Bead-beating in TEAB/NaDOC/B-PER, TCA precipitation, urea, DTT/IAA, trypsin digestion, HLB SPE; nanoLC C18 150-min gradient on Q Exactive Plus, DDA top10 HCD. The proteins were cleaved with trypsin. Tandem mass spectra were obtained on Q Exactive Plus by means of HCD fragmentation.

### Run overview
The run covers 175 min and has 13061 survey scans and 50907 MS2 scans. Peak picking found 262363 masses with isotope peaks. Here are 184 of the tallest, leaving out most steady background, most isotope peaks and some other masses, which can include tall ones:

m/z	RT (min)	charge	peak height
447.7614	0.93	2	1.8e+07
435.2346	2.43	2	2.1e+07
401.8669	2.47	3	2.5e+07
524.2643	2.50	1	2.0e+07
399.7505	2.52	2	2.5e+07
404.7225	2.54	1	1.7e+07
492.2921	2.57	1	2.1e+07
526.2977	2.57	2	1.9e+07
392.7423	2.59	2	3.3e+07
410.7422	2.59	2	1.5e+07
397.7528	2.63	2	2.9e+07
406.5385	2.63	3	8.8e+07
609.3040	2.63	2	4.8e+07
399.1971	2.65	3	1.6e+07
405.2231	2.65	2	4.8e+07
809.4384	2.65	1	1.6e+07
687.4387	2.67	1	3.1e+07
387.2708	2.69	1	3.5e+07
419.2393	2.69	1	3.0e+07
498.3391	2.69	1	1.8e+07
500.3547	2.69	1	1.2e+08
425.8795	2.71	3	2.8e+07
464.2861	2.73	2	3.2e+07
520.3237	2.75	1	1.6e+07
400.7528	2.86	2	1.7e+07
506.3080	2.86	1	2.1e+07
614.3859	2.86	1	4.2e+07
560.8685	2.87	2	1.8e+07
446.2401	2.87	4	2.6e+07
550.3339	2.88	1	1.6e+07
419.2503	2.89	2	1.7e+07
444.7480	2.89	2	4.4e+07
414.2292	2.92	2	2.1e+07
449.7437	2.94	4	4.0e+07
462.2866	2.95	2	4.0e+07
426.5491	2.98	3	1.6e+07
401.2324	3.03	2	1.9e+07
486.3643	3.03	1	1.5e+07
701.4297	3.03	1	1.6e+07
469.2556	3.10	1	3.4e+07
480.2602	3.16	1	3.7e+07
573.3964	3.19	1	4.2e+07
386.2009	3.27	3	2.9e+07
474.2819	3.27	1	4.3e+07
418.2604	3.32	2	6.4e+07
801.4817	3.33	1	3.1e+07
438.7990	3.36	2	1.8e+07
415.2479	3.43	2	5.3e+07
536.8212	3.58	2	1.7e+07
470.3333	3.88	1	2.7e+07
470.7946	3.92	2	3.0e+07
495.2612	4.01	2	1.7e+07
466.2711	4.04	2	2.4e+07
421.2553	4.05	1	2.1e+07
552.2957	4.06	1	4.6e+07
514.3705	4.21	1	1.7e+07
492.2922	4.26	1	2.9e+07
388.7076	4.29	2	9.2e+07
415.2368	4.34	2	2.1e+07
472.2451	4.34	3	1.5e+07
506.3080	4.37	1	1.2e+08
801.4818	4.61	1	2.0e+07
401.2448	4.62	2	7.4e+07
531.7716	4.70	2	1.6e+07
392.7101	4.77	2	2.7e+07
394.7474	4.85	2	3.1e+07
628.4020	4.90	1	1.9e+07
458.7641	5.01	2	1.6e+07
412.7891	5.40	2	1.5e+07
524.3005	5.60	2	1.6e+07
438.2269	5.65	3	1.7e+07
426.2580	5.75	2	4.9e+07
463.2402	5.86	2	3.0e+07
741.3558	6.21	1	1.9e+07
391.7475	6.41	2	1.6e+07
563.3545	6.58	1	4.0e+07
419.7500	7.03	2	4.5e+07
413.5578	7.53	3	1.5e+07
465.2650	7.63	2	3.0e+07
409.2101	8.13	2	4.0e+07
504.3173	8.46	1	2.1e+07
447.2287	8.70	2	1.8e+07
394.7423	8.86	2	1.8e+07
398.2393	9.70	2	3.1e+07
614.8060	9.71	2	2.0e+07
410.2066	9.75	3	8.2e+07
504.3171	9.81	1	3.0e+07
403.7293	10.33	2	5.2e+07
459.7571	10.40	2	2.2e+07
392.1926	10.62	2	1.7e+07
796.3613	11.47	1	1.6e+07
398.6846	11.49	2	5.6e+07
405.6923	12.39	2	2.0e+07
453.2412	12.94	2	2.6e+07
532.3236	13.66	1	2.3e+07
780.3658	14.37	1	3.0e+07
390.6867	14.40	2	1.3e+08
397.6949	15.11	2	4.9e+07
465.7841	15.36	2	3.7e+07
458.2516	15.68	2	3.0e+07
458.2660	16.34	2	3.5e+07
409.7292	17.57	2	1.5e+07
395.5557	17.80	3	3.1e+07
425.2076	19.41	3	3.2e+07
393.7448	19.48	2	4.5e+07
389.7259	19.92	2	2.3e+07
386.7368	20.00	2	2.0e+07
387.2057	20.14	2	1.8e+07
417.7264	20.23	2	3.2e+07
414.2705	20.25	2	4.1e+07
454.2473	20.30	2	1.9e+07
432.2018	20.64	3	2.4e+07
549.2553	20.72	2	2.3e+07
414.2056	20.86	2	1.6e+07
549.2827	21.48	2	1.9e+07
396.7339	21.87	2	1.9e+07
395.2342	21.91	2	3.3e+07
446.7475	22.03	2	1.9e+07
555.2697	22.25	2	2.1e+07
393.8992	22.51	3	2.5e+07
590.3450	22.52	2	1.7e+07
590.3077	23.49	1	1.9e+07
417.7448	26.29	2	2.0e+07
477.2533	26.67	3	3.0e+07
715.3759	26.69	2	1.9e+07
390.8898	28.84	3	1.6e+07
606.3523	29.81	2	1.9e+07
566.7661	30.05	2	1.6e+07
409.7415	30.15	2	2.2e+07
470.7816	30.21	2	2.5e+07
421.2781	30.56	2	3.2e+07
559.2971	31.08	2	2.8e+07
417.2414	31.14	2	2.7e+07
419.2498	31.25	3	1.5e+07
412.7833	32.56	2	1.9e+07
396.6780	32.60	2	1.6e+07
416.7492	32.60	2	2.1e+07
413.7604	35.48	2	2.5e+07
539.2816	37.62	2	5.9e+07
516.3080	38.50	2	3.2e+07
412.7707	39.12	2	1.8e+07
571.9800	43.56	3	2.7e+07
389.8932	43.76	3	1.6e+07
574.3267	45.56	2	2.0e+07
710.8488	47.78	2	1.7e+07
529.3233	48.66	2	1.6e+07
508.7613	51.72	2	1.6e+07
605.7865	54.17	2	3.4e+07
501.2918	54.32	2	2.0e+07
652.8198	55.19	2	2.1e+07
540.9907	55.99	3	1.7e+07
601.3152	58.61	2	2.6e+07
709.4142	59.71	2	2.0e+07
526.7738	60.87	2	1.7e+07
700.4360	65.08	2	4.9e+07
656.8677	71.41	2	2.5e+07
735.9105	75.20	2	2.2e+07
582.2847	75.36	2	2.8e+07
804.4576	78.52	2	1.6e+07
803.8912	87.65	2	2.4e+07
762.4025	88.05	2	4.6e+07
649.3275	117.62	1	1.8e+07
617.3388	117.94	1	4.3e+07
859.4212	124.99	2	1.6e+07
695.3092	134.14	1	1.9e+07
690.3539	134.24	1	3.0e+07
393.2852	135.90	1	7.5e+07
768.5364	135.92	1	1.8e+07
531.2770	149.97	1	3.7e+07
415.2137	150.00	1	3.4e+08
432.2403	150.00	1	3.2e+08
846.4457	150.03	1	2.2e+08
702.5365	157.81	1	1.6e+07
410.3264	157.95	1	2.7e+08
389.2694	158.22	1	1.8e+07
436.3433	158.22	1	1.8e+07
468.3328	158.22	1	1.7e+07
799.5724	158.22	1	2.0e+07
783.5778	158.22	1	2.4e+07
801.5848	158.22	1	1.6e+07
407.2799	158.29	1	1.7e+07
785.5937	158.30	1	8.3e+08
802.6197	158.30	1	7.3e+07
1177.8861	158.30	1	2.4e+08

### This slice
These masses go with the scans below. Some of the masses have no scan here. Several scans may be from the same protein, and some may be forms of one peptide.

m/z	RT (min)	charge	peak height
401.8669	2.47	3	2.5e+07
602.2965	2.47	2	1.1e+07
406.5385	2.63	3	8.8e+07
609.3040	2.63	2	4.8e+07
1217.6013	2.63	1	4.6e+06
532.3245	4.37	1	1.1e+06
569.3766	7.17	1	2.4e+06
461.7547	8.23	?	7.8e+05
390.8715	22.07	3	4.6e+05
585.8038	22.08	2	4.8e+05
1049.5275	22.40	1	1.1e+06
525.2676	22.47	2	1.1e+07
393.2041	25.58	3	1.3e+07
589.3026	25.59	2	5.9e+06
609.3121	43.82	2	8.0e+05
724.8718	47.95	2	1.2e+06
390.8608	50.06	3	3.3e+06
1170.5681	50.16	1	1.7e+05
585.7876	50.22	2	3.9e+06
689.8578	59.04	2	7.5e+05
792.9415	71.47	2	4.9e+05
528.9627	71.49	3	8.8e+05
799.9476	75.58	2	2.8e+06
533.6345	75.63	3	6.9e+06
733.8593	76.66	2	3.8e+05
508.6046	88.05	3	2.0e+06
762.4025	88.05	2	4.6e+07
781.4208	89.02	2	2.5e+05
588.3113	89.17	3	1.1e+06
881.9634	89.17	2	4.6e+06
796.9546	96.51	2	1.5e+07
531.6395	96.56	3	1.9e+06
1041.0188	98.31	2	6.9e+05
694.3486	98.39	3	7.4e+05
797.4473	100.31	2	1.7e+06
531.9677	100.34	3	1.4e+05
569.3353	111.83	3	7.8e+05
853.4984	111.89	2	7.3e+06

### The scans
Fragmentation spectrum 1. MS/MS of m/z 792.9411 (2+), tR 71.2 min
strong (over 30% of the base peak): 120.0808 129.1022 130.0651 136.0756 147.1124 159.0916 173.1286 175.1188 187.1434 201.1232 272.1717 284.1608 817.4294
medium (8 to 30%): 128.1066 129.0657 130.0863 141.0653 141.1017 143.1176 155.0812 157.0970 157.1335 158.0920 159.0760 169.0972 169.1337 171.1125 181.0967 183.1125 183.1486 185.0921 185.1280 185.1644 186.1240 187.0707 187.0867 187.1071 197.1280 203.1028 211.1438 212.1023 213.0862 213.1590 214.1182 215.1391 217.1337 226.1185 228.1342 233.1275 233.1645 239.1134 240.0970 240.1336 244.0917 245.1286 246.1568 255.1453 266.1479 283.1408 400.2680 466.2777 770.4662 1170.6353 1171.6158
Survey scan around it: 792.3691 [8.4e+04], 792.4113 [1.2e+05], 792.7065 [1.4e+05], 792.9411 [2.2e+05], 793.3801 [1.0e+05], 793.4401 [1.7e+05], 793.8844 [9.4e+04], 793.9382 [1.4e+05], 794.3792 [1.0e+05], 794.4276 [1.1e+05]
Assignment: VTTIGDDIAWIKPR (0.90)
Fragment matches: y1 at 175.1188, y2 at 272.1717, y3 at 400.2680, y6 at 770.4662, y10 at 1170.6353, b2 at 201.1232, y1-NH3 at 158.0920, y2-NH3 at 255.1453, b2-H2O at 183.1125, b3-H2O at 284.1608, a2 at 173.1286, imm(W) at 159.0916

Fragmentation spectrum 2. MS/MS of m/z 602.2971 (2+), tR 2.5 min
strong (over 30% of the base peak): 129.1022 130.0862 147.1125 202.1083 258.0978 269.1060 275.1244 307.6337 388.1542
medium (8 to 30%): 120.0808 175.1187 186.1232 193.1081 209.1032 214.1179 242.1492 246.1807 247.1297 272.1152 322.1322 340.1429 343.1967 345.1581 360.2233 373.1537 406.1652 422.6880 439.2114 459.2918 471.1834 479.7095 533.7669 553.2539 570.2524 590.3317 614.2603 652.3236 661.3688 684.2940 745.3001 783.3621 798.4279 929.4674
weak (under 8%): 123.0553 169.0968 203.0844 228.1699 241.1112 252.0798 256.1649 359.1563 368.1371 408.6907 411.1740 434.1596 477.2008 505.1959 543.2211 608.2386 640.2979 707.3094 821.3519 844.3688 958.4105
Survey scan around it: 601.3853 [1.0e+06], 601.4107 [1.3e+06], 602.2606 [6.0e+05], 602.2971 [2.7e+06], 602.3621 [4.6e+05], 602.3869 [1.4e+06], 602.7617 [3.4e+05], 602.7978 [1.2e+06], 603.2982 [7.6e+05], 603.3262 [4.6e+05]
Assignment: HHMHAMVNVK (0.99)
Fragment matches: y1 at 147.1125, y2 at 246.1807, y3 at 360.2233, y4 at 459.2918, y5 at 590.3317, y6 at 661.3688, y7 at 798.4279, y8 at 929.4674, y9^2 at 533.7669, b2 at 275.1244, b3 at 406.1652, b4 at 543.2211, b5 at 614.2603, b5^2 at 307.6337, b6 at 745.3001, b6^2 at 373.1537, b7 at 844.3688, b7^2 at 422.6880, b8 at 958.4105, b8^2 at 479.7095, y1-H2O at 129.1022, y1-NH3 at 130.0862, y2-H2O at 228.1699, y3-NH3 at 343.1967, b3-H2O at 388.1542, a2 at 247.1297, internal VN-CO at 186.1232, internal AM at 203.0844, internal HA at 209.1032, internal VN at 214.1179, internal HM-CO at 241.1112, internal HM at 269.1060, internal MHA at 340.1429, internal MVN at 345.1581, internal HAMV at 439.2114, internal MHAM at 471.1834, internal HMHA at 477.2008

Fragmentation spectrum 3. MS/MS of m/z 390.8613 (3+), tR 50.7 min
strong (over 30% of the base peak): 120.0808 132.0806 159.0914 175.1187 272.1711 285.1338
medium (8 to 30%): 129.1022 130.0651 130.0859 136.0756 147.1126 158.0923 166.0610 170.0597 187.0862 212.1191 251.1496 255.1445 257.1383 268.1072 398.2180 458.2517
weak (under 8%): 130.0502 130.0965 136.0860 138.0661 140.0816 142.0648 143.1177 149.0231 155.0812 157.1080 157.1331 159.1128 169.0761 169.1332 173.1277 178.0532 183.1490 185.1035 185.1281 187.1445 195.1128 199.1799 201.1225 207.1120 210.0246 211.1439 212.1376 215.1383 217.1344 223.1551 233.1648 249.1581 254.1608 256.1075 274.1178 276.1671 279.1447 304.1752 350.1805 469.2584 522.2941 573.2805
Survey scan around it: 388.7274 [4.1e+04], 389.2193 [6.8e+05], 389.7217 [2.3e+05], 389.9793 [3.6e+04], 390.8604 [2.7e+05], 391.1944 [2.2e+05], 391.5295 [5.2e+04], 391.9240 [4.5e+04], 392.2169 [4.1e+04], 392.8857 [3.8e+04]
Assignment: FHLAEDWPR (0.99)
Fragment matches: y1 at 175.1187, y2 at 272.1711, y3 at 458.2517, y4 at 573.2805, b2 at 285.1338, b3 at 398.2180, b4 at 469.2584, y1-H2O at 157.1080, y1-NH3 at 158.0923, y2-H2O at 254.1608, y2-NH3 at 255.1445, a2 at 257.1383, internal LA-CO at 157.1331, internal LA at 185.1281, internal HL-CO at 223.1551, internal HL at 251.1496, imm(F) at 120.0808, imm(W) at 159.0914

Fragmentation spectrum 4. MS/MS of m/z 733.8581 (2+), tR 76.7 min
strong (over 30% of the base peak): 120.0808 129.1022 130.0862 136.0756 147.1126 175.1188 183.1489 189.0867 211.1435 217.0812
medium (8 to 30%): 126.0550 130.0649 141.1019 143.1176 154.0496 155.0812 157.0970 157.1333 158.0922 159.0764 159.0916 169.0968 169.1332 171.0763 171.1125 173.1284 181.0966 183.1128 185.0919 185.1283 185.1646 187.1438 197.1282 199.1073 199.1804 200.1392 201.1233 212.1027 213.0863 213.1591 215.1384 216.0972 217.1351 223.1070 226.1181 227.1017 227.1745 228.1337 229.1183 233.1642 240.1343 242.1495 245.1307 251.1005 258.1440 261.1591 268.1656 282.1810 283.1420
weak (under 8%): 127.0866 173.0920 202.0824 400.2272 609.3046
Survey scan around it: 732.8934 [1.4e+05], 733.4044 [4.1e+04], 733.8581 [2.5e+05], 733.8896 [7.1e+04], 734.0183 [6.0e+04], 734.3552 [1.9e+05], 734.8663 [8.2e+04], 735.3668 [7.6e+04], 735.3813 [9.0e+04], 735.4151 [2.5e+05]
Assignment: SELDGVKEWFEK (0.90)
Fragment matches: y1 at 147.1126, y4 at 609.3046, b2 at 217.0812, y1-H2O at 129.1022, y1-NH3 at 130.0862, y2-H2O at 258.1440, a2 at 189.0867, imm(F) at 120.0808, imm(W) at 159.0916

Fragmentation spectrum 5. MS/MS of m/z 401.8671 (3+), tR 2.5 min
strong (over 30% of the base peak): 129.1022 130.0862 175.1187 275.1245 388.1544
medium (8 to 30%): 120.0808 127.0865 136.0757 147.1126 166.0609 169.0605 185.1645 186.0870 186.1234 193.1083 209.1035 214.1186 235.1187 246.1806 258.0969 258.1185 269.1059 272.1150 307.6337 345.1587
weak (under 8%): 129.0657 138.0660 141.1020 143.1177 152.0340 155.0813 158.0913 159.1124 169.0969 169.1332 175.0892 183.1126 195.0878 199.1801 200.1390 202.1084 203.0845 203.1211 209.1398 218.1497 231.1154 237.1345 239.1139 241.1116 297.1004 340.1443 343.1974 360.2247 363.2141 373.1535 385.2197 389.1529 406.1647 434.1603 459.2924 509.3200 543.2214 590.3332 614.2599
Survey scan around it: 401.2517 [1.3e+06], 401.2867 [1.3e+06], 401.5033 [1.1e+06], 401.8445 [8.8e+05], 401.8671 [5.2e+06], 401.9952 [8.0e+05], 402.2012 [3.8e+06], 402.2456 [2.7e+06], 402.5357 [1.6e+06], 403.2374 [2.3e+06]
Same neutral mass as scan 2, at another charge and at about the same time. The peaks in common include that scan's b5, b5^2, b6^2, y1, y2, y3, y4 and y5.
Assignment: HHMHAMVNVK (0.99)
Fragment matches: y1 at 147.1126, y2 at 246.1806, y3 at 360.2247, y4 at 459.2924, y5 at 590.3332, b2 at 275.1245, b2^2 at 138.0660, b3 at 406.1647, b4 at 543.2214, b4^2 at 272.1150, b5 at 614.2599, b5^2 at 307.6337, b6^2 at 373.1535, y1-H2O at 129.1022, y1-NH3 at 130.0862, y3-NH3 at 343.1974, b3-H2O at 388.1544, internal MHA at 340.1443, internal MVN at 345.1587

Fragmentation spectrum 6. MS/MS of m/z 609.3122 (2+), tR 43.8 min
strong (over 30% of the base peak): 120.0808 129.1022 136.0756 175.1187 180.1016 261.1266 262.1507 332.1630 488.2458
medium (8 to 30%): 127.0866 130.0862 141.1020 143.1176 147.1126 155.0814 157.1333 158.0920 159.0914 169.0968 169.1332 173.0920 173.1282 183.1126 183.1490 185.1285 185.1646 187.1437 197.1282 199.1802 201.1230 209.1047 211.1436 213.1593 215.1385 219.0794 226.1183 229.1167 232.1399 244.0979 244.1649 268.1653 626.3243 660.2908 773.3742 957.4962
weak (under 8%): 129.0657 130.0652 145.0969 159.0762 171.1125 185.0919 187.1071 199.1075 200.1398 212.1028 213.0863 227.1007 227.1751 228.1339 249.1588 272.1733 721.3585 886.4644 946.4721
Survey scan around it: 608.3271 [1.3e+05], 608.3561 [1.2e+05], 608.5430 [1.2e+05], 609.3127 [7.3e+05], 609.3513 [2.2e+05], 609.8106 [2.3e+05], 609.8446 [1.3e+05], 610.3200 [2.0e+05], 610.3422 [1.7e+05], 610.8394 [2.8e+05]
Assignment: LM[Oxidation]ALLGDPESR (0.99)
Fragment matches: y1 at 175.1187, y2 at 262.1507, y4 at 488.2458, y6 at 660.2908, y7 at 773.3742, y8 at 886.4644, y9 at 957.4962, b2 at 261.1266, b3 at 332.1630, y1-NH3 at 158.0920, b2-CH4SO at 197.1282, b3-CH4SO at 268.1653

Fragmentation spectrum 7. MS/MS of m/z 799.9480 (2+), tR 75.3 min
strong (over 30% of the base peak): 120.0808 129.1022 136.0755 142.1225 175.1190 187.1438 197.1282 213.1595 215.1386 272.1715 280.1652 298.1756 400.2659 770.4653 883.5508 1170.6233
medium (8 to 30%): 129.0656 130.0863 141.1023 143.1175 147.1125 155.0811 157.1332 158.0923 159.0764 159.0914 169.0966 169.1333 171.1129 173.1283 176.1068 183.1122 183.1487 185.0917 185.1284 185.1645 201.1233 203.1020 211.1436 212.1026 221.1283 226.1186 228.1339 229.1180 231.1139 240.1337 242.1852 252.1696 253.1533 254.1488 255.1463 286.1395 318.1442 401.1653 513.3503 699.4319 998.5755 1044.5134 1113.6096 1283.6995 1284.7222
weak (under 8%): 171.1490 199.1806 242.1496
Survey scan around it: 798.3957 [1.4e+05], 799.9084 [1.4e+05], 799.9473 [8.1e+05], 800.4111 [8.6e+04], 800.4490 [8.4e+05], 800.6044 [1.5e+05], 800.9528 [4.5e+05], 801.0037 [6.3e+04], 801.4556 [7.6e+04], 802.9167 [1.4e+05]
Assignment: ITTIGDDIAWIKPR (0.99)
Fragment matches: y1 at 175.1190, y2 at 272.1715, y3 at 400.2659, y4 at 513.3503, y5 at 699.4319, y6 at 770.4653, y7 at 883.5508, y8 at 998.5755, y9 at 1113.6096, y10 at 1170.6233, y11 at 1283.6995, b2 at 215.1386, y1-NH3 at 158.0923, y2-NH3 at 255.1463, b2-H2O at 197.1282, b3-H2O at 298.1756, a2 at 187.1438, internal IG-CO at 143.1175, internal IA-CO at 157.1332, internal IG at 171.1129, internal TT-H2O at 185.0917, internal IA at 185.1284, internal DI-CO at 201.1233, internal TT at 203.1020, internal DI at 229.1180, internal IK at 242.1852, internal IGD at 286.1395, internal IGDD at 401.1653, imm(W) at 159.0914

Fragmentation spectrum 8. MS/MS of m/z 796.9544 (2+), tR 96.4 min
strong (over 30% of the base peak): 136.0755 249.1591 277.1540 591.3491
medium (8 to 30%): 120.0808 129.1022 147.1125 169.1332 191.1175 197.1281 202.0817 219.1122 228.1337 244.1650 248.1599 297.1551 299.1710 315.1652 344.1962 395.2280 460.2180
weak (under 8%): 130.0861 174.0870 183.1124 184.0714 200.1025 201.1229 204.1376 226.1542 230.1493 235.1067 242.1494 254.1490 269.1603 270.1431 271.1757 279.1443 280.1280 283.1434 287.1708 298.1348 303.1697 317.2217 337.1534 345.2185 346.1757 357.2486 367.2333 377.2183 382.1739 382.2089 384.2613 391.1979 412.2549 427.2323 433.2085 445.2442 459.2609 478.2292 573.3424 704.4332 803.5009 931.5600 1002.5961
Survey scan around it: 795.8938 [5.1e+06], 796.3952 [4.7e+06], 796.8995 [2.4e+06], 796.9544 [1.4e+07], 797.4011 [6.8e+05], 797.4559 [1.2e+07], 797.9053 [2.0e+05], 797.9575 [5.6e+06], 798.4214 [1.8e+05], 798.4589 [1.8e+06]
Assignment: YINSIAGAVIPVFTK (0.99)
Fragment matches: y1 at 147.1125, y2 at 248.1599, y3 at 395.2280, y5 at 591.3491, y6 at 704.4332, y7 at 803.5009, y9 at 931.5600, y10 at 1002.5961, b2 at 277.1540, b3 at 391.1979, b4 at 478.2292, y1-H2O at 129.1022, y1-NH3 at 130.0861, y2-H2O at 230.1493, y3-H2O at 377.2183, y5-H2O at 573.3424, b4-H2O at 460.2180, a2 at 249.1591, internal PV-CO at 169.1332, internal NS-CO at 174.0870, internal SI-H2O at 183.1124, internal NS-H2O at 184.0714, internal PV at 197.1281, internal AGA at 200.1025, internal SI at 201.1229, internal NS at 202.0817, internal IN at 228.1337, internal IAG at 242.1494, internal INS-H2O at 297.1551, internal AGAV at 299.1710, internal INS at 315.1652, internal PVF at 344.1962, internal PVFT at 445.2442, imm(F) at 120.0808, imm(Y) at 136.0755

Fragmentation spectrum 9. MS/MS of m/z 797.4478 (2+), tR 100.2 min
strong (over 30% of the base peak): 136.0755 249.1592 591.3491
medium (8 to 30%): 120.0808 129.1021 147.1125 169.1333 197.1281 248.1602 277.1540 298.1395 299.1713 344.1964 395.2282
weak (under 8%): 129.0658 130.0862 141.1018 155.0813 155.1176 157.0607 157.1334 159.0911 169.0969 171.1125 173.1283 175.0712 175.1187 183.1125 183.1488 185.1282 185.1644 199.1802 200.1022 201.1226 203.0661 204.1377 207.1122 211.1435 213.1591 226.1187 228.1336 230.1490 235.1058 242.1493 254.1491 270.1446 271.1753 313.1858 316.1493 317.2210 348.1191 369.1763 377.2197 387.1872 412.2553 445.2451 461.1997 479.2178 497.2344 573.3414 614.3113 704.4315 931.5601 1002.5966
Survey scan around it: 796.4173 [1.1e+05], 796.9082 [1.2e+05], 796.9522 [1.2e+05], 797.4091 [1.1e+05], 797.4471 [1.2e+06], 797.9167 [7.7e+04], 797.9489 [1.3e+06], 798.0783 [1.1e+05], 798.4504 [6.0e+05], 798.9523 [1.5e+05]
Relative to scan 8, the neutral mass is about 0.99 Da heavier. Shared peaks include scan 8's b2, y1, y2, y3, y5, y6, y9 and y10. Shifted by that mass: scan 8's b4 to 479.2178.
Assignment: YIN[Deamidated]SIAGAVIPVFTK (0.98)
Fragment matches: y1 at 147.1125, y2 at 248.1602, y3 at 395.2282, y5 at 591.3491, y6 at 704.4315, y9 at 931.5601, y10 at 1002.5966, b2 at 277.1540, b4 at 479.2178, y1-H2O at 129.1021, y1-NH3 at 130.0862, y2-H2O at 230.1490, y3-H2O at 377.2197, y5-H2O at 573.3414, b4-H2O at 461.1997, a2 at 249.1592, internal AG at 129.0658, internal IA-CO at 157.1334, internal PV-CO at 169.1333, internal AV at 171.1125, internal SI-CO at 173.1283, internal N[Deamidated]S-CO at 175.0712, internal SI-H2O at 183.1125, internal IP-CO at 183.1488, internal IA at 185.1282, internal VI-CO at 185.1644, internal PV at 197.1281, internal AGA at 200.1022, internal SI at 201.1226, internal N[Deamidated]S at 203.0661, internal IP at 211.1435, internal VI at 213.1591, internal GAV at 228.1336, internal IAG at 242.1493, internal IN[Deamidated]S-H2O at 298.1395, internal AGAV at 299.1713, internal IAGA at 313.1858, internal IN[Deamidated]S at 316.1493, internal PVF at 344.1964, internal N[Deamidated]SIA at 387.1872, internal PVFT at 445.2451, imm(F) at 120.0808, imm(Y) at 136.0755

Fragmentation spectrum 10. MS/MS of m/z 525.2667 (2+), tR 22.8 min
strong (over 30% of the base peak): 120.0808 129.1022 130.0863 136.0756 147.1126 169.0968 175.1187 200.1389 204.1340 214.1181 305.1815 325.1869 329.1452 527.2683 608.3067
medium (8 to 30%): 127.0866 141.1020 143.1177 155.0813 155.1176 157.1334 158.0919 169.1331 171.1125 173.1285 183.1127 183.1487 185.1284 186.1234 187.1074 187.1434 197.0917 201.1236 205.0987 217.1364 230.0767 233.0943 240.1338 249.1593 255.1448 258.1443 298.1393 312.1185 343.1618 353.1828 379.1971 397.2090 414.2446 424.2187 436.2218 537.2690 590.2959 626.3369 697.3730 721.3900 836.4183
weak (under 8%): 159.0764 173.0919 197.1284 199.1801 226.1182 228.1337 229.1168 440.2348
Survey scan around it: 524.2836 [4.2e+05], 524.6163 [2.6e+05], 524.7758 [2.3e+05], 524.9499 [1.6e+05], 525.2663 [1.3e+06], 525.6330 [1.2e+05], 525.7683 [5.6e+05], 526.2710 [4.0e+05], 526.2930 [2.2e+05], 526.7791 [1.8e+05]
Assignment: VNDIATMTGK (0.99)
Fragment matches: y1 at 147.1126, y2 at 204.1340, y3 at 305.1815, y4 at 436.2218, y5 at 537.2690, y6 at 608.3067, y7 at 721.3900, y8 at 836.4183, b2 at 214.1181, b3 at 329.1452, y1-H2O at 129.1022, y1-NH3 at 130.0863, y2-NH3 at 187.1074, y6-H2O at 590.2959, b2-NH3 at 197.0917, b3-NH3 at 312.1185, b4-H2O at 424.2187, a2 at 186.1234, internal NDI at 343.1618

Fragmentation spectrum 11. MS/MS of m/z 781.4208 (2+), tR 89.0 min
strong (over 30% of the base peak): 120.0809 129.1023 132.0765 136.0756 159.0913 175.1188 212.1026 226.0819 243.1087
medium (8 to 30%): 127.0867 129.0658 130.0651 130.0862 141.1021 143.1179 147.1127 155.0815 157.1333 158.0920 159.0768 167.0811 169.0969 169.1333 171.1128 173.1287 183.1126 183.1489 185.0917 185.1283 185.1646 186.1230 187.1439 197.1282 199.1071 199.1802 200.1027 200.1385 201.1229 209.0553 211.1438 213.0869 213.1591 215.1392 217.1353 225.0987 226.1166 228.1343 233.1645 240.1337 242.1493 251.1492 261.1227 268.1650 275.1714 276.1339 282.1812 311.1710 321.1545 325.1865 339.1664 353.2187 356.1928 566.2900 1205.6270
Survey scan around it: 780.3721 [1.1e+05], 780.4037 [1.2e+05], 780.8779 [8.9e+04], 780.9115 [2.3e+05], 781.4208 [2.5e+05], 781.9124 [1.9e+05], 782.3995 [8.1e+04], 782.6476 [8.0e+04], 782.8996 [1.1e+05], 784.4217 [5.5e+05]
Assignment: NQIPNLLAMYQAGK picked at isotope +1 (0.55)
Fragment matches: y1 at 147.1127, y3 at 275.1714, y5 at 566.2900, y11 at 1205.6270, b2 at 243.1087, b3 at 356.1928, y1-H2O at 129.1023, y1-NH3 at 130.0862, y2-H2O at 186.1230, b2-H2O at 225.0987, b2-NH3 at 226.0819, b3-NH3 at 339.1664, internal IPN at 325.1865, imm(Y) at 136.0756

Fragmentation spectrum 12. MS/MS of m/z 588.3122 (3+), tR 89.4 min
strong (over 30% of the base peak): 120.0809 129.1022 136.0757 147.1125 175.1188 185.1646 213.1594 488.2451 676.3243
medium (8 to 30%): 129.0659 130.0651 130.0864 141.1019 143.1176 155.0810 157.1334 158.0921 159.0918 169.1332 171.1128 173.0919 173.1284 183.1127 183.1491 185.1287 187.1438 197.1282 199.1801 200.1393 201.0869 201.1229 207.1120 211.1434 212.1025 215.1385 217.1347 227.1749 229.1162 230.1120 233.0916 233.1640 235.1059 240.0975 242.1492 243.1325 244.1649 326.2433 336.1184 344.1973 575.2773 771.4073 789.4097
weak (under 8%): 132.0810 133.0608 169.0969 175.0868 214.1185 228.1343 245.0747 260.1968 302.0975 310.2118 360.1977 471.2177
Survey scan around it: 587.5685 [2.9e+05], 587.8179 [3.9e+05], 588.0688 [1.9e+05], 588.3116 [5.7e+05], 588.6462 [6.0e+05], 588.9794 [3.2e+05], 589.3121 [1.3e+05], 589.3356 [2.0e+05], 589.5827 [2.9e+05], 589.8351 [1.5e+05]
Assignment: VLLAYGDELLTSPTDR (0.90)
Fragment matches: y1 at 175.1188, y4 at 488.2451, y5 at 575.2773, y6 at 676.3243, y7 at 789.4097, b2 at 213.1594, b3 at 326.2433, y1-NH3 at 158.0921, y4-NH3 at 471.2177, a2 at 185.1646, internal GDE at 302.0975, internal YGD at 336.1184, imm(Y) at 136.0757

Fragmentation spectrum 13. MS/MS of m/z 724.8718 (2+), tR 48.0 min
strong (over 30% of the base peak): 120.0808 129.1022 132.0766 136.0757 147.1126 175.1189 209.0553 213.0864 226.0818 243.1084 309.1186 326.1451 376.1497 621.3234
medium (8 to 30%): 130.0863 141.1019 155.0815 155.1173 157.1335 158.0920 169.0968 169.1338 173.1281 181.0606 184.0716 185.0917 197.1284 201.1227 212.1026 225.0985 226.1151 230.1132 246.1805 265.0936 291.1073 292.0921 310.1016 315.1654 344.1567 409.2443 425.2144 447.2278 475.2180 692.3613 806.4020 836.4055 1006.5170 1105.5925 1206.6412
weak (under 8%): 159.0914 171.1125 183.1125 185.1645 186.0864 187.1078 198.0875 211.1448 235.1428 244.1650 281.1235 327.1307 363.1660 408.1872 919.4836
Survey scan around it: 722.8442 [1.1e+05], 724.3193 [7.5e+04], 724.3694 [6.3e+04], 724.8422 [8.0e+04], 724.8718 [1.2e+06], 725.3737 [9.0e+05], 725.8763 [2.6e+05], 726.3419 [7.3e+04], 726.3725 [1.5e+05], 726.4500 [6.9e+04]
Assignment: NQTVSINAPDYVK (0.99)
Fragment matches: y1 at 147.1126, y2 at 246.1805, y3 at 409.2443, y5 at 621.3234, y6 at 692.3613, y7 at 806.4020, y8 at 919.4836, y9 at 1006.5170, y10 at 1105.5925, y11 at 1206.6412, b2 at 243.1084, b3 at 344.1567, y1-H2O at 129.1022, y1-NH3 at 130.0863, b2-H2O at 225.0985, b2-NH3 at 226.0818, b3-H2O at 326.1451, b3-NH3 at 327.1307, b4-H2O at 425.2144, internal AP-CO at 141.1019, internal NA-CO at 158.0920, internal AP at 169.0968, internal TV-CO at 173.1281, internal TV-H2O at 183.1125, internal PD-CO at 185.0917, internal NA at 186.0864, internal VS at 187.1078, internal TV at 201.1227, internal QT-H2O at 212.1026, internal PD at 213.0864, internal QT at 230.1132, internal SIN at 315.1654, internal PDY at 376.1497, internal PDYV at 475.2180, imm(Y) at 136.0757

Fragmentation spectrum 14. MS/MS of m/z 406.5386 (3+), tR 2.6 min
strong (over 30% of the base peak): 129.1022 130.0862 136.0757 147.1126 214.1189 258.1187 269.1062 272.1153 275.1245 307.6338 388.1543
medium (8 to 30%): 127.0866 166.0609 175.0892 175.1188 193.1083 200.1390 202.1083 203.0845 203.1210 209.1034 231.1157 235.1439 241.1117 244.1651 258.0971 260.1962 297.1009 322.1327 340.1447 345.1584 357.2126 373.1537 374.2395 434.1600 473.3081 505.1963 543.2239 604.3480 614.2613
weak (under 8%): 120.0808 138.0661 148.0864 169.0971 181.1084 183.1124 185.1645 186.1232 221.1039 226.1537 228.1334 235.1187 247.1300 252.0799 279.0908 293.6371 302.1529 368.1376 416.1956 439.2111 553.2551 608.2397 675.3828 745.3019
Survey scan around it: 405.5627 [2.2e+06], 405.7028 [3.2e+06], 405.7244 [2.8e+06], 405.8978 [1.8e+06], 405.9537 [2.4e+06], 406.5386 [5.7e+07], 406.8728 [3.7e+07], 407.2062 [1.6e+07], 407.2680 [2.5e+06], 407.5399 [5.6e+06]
Assignment: HHMHAMLNVK (0.98)
Fragment matches: y1 at 147.1126, y4 at 473.3081, y5 at 604.3480, y6 at 675.3828, b2 at 275.1245, b2^2 at 138.0661, b4 at 543.2239, b4^2 at 272.1153, b5 at 614.2613, b5^2 at 307.6338, b6 at 745.3019, b6^2 at 373.1537, y1-H2O at 129.1022, y1-NH3 at 130.0862, b3-H2O at 388.1543, a2 at 247.1300, internal MHA at 340.1447

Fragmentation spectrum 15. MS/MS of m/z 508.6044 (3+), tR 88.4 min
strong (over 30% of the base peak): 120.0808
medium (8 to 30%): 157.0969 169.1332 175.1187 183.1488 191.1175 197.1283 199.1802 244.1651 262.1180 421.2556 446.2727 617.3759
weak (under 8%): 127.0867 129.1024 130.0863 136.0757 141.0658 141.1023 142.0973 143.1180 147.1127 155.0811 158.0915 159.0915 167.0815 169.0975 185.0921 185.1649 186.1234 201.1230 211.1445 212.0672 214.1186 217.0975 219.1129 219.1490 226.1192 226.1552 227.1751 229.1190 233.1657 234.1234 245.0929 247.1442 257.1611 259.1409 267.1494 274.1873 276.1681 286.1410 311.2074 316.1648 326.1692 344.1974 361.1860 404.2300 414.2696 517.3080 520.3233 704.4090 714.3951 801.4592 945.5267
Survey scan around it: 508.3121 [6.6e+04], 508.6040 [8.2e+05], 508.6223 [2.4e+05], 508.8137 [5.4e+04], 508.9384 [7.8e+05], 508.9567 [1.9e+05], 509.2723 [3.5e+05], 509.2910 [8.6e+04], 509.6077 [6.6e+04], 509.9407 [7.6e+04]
Assignment: AFFNVGSPSPVFVR (0.99)
Fragment matches: y1 at 175.1187, y2 at 274.1873, y3 at 421.2556, y4 at 520.3233, y5 at 617.3759, y6 at 704.4090, y7 at 801.4592, b2 at 219.1129, y1-NH3 at 158.0915, y2-NH3 at 257.1611, y3-NH3 at 404.2300, y6-NH3^2 at 344.1974, a2 at 191.1175, internal VG-CO at 129.1024, internal VG at 157.0969, internal SP-H2O at 167.0815, internal PV-CO at 169.1332, internal SP at 185.0921, internal NV-CO at 186.1234, internal PV at 197.1283, internal NV at 214.1186, internal VF-CO at 219.1490, internal FN-CO at 234.1234, internal VF at 247.1442, internal FN at 262.1180, internal FNV at 361.1860, imm(F) at 120.0808

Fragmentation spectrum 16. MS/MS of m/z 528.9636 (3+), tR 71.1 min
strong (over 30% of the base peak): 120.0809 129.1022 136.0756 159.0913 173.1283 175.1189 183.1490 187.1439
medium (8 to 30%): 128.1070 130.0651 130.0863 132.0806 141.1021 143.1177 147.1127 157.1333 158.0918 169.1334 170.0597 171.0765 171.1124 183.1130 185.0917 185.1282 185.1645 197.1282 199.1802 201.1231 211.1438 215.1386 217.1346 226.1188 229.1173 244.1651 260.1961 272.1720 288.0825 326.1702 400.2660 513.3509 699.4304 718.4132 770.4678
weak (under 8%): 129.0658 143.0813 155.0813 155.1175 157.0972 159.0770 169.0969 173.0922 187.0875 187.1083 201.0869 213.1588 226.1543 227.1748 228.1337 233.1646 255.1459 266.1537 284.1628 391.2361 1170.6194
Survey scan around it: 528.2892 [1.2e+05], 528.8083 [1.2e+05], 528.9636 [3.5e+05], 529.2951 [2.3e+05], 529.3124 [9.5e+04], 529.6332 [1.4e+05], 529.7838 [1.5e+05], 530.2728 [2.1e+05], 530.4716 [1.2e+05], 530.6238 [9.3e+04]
Same neutral mass as scan 1, in a different charge state and at about the same time. Recurring here: that scan's b2, y1, y2, y3, y6 and y10.
Assignment: VTTIGDDIAWIKPR (0.99)
Fragment matches: y1 at 175.1189, y2 at 272.1720, y3 at 400.2660, y4 at 513.3509, y5 at 699.4304, y6 at 770.4678, y10 at 1170.6194, b2 at 201.1231, y1-NH3 at 158.0918, y2-NH3 at 255.1459, b2-H2O at 183.1130, b3-H2O at 284.1628, a2 at 173.1283, internal GDD at 288.0825, imm(W) at 159.0913

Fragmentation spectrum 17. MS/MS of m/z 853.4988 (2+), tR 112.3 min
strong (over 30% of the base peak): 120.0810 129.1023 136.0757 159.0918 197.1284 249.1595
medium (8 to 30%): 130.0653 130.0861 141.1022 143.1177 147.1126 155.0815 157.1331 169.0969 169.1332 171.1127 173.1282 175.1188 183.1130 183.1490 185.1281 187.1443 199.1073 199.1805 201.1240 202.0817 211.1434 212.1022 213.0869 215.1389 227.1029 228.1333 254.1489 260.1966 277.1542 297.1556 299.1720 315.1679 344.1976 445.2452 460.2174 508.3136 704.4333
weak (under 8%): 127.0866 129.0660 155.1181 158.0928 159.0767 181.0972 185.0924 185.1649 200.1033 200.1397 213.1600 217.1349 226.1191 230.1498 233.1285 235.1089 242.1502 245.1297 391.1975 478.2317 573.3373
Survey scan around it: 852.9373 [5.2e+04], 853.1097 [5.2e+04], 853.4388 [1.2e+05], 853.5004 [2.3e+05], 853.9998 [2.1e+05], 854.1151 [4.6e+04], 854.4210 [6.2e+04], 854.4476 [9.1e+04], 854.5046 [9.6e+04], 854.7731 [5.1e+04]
Compared with scan 8, this peptide measures about 113.09 Da heavier. Shared peaks include scan 8's b2, b3 and b4. Moved by the same mass: that scan's y1 to 260.1966 (y2 here), y3 to 508.3136 (y4 here), y5 to 704.4333 (y6 here).
Assignment: YINSIAGAVIPVFTKL (0.90)
Fragment matches: y2 at 260.1966, y4 at 508.3136, y6 at 704.4333, b2 at 277.1542, b3 at 391.1975, b4 at 478.2317, b4-H2O at 460.2174, a2 at 249.1595, internal AGA at 200.1033, internal GAV at 228.1333, internal IAG at 242.1502, internal INS-H2O at 297.1556, internal AGAV at 299.1720, internal INS at 315.1679, internal PVF at 344.1976, internal PVFT at 445.2452, internal PVFTK at 573.3373, imm(F) at 120.0810, imm(Y) at 136.0757

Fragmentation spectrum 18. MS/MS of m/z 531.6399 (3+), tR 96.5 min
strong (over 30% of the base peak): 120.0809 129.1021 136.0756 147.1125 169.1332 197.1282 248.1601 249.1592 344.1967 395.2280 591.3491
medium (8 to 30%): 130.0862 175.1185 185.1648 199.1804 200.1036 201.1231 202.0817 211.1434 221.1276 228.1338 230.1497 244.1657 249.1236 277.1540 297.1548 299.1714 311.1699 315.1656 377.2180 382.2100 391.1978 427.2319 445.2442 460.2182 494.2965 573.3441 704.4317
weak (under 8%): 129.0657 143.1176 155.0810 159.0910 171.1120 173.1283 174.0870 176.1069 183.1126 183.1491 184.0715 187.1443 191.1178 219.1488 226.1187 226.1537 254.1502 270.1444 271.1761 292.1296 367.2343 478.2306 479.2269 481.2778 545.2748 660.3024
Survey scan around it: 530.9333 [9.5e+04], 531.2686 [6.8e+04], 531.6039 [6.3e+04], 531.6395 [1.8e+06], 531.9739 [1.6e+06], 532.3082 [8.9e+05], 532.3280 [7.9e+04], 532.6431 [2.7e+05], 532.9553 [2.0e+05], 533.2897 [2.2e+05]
Same neutral mass as scan 8, at another charge and at about the same time. Shared peaks include scan 8's b2, b3, b4, y1, y2, y3, y5 and y6.
Assignment: YINSIAGAVIPVFTK (0.99)
Fragment matches: y1 at 147.1125, y2 at 248.1601, y3 at 395.2280, y4 at 494.2965, y5 at 591.3491, y6 at 704.4317, b2 at 277.1540, b3 at 391.1978, b4 at 478.2306, y1-H2O at 129.1021, y1-NH3 at 130.0862, y2-H2O at 230.1497, y3-H2O at 377.2180, y5-H2O at 573.3441, b4-H2O at 460.2182, a2 at 249.1592, internal AG at 129.0657, internal AV-CO at 143.1176, internal PV-CO at 169.1332, internal AV at 171.1120, internal SI-CO at 173.1283, internal NS-CO at 174.0870, internal SI-H2O at 183.1126, internal IP-CO at 183.1491, internal NS-H2O at 184.0715, internal PV at 197.1282, internal AGA at 200.1036, internal SI at 201.1231, internal NS at 202.0817, internal IP at 211.1434, internal FT-CO at 221.1276, internal IN at 228.1338, internal FT at 249.1236, internal INS-H2O at 297.1548, internal AGAV at 299.1714, internal INS at 315.1656, internal PVF at 344.1967, internal PVFT at 445.2442, imm(F) at 120.0809, imm(Y) at 136.0756

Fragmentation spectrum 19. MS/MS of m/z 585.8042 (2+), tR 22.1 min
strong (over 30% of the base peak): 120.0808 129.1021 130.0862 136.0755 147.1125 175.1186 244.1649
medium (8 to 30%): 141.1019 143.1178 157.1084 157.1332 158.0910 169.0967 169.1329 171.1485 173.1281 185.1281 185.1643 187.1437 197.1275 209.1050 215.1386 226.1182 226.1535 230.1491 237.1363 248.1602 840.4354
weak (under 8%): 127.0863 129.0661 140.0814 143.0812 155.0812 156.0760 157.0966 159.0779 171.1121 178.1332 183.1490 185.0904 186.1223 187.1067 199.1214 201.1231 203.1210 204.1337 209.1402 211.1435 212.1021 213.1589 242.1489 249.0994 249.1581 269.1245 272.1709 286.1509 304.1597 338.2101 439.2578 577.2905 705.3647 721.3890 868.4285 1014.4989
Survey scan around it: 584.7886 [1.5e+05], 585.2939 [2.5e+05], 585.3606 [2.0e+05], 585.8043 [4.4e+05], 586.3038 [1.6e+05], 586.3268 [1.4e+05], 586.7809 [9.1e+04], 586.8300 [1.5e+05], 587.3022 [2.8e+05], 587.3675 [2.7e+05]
Assignment: RSSLFGGYQR (0.99)
Fragment matches: y1 at 175.1186, y7 at 840.4354, y9 at 1014.4989, b7 at 705.3647, b8 at 868.4285, y1-H2O at 157.1084, y1-NH3 at 158.0910, y2-NH3 at 286.1509, p-NH3^2 at 577.2905, imm(F) at 120.0808, imm(Y) at 136.0755

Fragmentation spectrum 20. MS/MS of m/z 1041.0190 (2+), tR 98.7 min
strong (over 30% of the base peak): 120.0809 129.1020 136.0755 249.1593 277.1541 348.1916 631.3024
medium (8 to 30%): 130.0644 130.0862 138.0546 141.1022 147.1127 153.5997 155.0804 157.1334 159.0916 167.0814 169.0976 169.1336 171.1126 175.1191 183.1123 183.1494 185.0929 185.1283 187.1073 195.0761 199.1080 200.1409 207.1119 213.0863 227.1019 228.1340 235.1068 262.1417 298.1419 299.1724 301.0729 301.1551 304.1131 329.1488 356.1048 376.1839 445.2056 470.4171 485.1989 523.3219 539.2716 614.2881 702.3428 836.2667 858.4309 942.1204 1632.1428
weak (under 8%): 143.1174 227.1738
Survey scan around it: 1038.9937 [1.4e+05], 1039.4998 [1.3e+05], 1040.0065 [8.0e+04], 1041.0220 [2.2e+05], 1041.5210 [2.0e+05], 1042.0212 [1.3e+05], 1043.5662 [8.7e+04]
Assignment: LYAINPEAGFFGVAPGTNDK (0.90)
Fragment matches: y1 at 147.1127, y2 at 262.1417, y3 at 376.1839, y6 at 631.3024, y7 at 702.3428, y9 at 858.4309, b2 at 277.1541, b3 at 348.1916, y1-H2O at 129.1020, y1-NH3 at 130.0862, a2 at 249.1593, internal AP-CO at 141.1022, internal VA-CO at 143.1174, internal PG at 155.0804, internal AI-CO at 157.1334, internal AP at 169.0976, internal VA at 171.1126, internal AI at 185.1283, internal PE-CO at 199.1080, internal IN-CO at 200.1409, internal YA-CO at 207.1119, internal PE at 227.1019, internal IN at 228.1340, internal YA at 235.1068, internal PEA at 298.1419, internal AIN at 299.1724, internal PGTND at 485.1989, imm(F) at 120.0809, imm(Y) at 136.0755

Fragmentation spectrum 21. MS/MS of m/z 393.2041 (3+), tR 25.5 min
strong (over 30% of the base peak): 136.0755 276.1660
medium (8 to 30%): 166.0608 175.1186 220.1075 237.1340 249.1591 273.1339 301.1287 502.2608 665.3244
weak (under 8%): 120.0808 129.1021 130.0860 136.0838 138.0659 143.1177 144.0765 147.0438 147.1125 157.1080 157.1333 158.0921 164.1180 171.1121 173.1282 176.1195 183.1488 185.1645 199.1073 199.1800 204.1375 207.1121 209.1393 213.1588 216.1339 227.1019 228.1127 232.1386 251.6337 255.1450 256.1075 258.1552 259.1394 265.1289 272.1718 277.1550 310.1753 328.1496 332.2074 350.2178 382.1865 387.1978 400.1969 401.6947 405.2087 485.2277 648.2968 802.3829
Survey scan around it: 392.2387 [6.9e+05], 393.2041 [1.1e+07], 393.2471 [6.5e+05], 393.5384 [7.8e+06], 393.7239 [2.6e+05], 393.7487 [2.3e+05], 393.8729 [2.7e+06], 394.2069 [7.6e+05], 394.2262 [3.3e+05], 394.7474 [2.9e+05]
Assignment: YIVHYPETR (0.99)
Fragment matches: y1 at 175.1186, y2 at 276.1660, y3 at 405.2087, y4 at 502.2608, y4^2 at 251.6337, y5 at 665.3244, y6 at 802.3829, y6^2 at 401.6947, b2 at 277.1550, b6^2 at 387.1978, y1-H2O at 157.1080, y1-NH3 at 158.0921, y2-H2O at 258.1552, y5-NH3 at 648.2968, a2 at 249.1591, internal IV-CO at 185.1645, internal PE-CO at 199.1073, internal VH-CO at 209.1393, internal IV at 213.1588, internal PE at 227.1019, internal VH at 237.1340, internal HY-CO at 273.1339, internal HY at 301.1287, internal PET at 328.1496, internal IVH at 350.2178, internal VHY at 400.1969, imm(Y) at 136.0755

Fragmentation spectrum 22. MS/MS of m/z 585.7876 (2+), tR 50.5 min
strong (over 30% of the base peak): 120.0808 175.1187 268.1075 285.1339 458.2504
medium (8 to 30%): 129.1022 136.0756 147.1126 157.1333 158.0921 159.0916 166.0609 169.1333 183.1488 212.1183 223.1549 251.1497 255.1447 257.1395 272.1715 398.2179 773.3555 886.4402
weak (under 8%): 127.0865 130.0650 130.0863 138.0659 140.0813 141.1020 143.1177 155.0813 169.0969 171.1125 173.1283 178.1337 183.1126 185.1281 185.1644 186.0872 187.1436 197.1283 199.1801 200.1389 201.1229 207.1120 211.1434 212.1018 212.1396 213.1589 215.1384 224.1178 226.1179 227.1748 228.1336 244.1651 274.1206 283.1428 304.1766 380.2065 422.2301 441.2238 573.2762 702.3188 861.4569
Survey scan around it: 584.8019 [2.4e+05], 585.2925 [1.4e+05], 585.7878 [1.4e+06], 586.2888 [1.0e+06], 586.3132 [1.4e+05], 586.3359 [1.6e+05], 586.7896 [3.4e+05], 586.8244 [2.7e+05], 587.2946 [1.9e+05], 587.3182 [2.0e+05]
The same neutral mass as scan 3, in a different charge state and at about the same time. The peaks in common include that scan's b2, b3, y1, y2, y3 and y4.
Assignment: FHLAEDWPR (0.99)
Fragment matches: y1 at 175.1187, y2 at 272.1715, y3 at 458.2504, y4 at 573.2762, y5 at 702.3188, y6 at 773.3555, y7 at 886.4402, b2 at 285.1339, b3 at 398.2179, y1-NH3 at 158.0921, y2-NH3 at 255.1447, y3-NH3 at 441.2238, b3-H2O at 380.2065, a2 at 257.1395, internal LA-CO at 157.1333, internal LA at 185.1281, internal HL-CO at 223.1549, internal HL at 251.1497, imm(F) at 120.0808, imm(W) at 159.0916

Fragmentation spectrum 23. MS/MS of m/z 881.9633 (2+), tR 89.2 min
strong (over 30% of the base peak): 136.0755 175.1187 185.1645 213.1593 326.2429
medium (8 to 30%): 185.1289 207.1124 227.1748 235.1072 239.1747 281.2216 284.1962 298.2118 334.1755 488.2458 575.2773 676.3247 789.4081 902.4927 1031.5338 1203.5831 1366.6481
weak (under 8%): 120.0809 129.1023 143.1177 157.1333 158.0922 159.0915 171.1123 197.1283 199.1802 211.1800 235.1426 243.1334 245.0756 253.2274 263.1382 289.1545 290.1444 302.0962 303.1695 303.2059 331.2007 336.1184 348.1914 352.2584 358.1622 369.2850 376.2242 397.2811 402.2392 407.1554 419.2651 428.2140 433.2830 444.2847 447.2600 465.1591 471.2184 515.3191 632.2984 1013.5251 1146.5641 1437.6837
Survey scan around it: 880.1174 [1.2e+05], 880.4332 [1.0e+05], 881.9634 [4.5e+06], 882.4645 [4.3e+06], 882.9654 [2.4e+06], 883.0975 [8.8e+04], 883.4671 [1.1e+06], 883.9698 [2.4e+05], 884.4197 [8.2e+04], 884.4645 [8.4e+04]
The same neutral mass as scan 12, in a different charge state and at about the same time. Recurring here: scan 12's b2, b3, y1, y4, y5, y6 and y7.
Assignment: VLLAYGDELLTSPTDR (0.99)
Fragment matches: y1 at 175.1187, y2 at 290.1444, y4 at 488.2458, y5 at 575.2773, y6 at 676.3247, y7 at 789.4081, y8 at 902.4927, y9 at 1031.5338, y10 at 1146.5641, y11 at 1203.5831, y12 at 1366.6481, y13 at 1437.6837, b2 at 213.1593, b3 at 326.2429, b4 at 397.2811, y1-NH3 at 158.0922, y4-NH3 at 471.2184, y9-H2O at 1013.5251, a2 at 185.1645, a4 at 369.2850, internal LA-CO at 157.1333, internal LA at 185.1289, internal LL-CO at 199.1802, internal AY-CO at 207.1124, internal LL at 227.1748, internal AY at 235.1072, internal EL at 243.1334, internal DE at 245.0756, internal LLA at 298.2118, internal GDE at 302.0962, internal YGD at 336.1184, internal LAY at 348.1914, internal DEL at 358.1622, internal AYGD at 407.1554, internal YGDE at 465.1591, imm(Y) at 136.0755

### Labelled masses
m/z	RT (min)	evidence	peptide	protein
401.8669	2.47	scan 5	HHMHAMVNVK	Ammonia monooxygenase subunit B (A0A0S3AFP0)
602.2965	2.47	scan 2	HHMHAMVNVK	Ammonia monooxygenase subunit B (A0A0S3AFP0)
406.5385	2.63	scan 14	HHMHAMLNVK	a variant or close relative of Ammonia monooxygenase subunit B (A0A0S3AFP0)
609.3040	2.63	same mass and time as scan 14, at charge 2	HHMHAMLNVK	a variant or close relative of Ammonia monooxygenase subunit B (A0A0S3AFP0)
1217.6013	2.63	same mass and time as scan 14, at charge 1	HHMHAMLNVK	a variant or close relative of Ammonia monooxygenase subunit B (A0A0S3AFP0)
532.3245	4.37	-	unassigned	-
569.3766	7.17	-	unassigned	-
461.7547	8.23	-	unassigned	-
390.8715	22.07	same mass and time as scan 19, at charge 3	RSSLFGGYQR	Outer membrane protein (Porin) (A0A1H5RK72)
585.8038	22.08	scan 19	RSSLFGGYQR	Outer membrane protein (Porin) (A0A1H5RK72)
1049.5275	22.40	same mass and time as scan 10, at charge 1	VNDIATMTGK	Ammonia monooxygenase subunit B (A0A0S3AFP0)
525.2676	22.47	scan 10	VNDIATMTGK	Ammonia monooxygenase subunit B (A0A0S3AFP0)
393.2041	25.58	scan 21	YIVHYPETR	pckG
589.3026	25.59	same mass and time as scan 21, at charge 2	YIVHYPETR	pckG
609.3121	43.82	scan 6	LM[Oxidation]ALLGDPESR	Ammonia monooxygenase subunit B (A0A0S3AFP0)
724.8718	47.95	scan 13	NQTVSINAPDYVK	pckG
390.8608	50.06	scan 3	FHLAEDWPR	Ammonia monooxygenase subunit B (A0A0S3AFP0)
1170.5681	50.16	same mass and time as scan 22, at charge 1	FHLAEDWPR	Ammonia monooxygenase subunit B (A0A0S3AFP0)
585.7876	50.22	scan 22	FHLAEDWPR	Ammonia monooxygenase subunit B (A0A0S3AFP0)
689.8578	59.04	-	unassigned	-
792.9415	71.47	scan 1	VTTIGDDIAWIKPR	a variant or close relative of pckG
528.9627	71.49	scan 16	VTTIGDDIAWIKPR	a variant or close relative of pckG
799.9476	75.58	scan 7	ITTIGDDIAWIKPR	pckG
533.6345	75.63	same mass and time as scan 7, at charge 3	ITTIGDDIAWIKPR	pckG
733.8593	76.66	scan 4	SELDGVKEWFEK	a variant or close relative of pckG
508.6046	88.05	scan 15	AFFNVGSPSPVFVR	Ammonia monooxygenase subunit B (A0A0S3AFP0)
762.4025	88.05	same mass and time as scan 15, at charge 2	AFFNVGSPSPVFVR	Ammonia monooxygenase subunit B (A0A0S3AFP0)
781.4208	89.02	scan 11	NQIPNLLAMYQAGK picked at isotope +1 (uncertain)	Putative alcohol dehydrogenase (R4Z2S7), if the peptide is right
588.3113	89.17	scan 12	VLLAYGDELLTSPTDR	Ammonia monooxygenase subunit B (A0A0S3AFP0)
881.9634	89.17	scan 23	VLLAYGDELLTSPTDR	Ammonia monooxygenase subunit B (A0A0S3AFP0)
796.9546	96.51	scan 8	YINSIAGAVIPVFTK	Ammonia monooxygenase subunit B (A0A0S3AFP0)
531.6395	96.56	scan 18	YINSIAGAVIPVFTK	Ammonia monooxygenase subunit B (A0A0S3AFP0)
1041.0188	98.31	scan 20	LYAINPEAGFFGVAPGTNDK	pckG
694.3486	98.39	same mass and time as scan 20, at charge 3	LYAINPEAGFFGVAPGTNDK	pckG
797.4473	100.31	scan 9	YIN[Deamidated]SIAGAVIPVFTK	Ammonia monooxygenase subunit B (A0A0S3AFP0)
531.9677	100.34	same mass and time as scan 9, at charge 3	YIN[Deamidated]SIAGAVIPVFTK	Ammonia monooxygenase subunit B (A0A0S3AFP0)
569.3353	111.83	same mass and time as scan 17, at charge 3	YINSIAGAVIPVFTKL	Ammonia monooxygenase subunit B (A0A0S3AFP0)
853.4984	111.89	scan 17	YINSIAGAVIPVFTKL	Ammonia monooxygenase subunit B (A0A0S3AFP0)

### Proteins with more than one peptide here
- Scans 1, 4, 7, 13, 16, 20 and 21: 6 peptides of Phosphoenolpyruvate carboxykinase [GTP] (pckG, A0A5S4ER61, Candidatus Accumulibacter) or of its close relatives.
- Scans 2, 3, 5, 6, 8, 9, 10, 12, 14, 15, 17, 18, 22 and 23: 9 peptides of Ammonia monooxygenase subunit B (C8R28_10781, A0A0S3AFP0, Nitrosomonas ureae) or of its close relatives.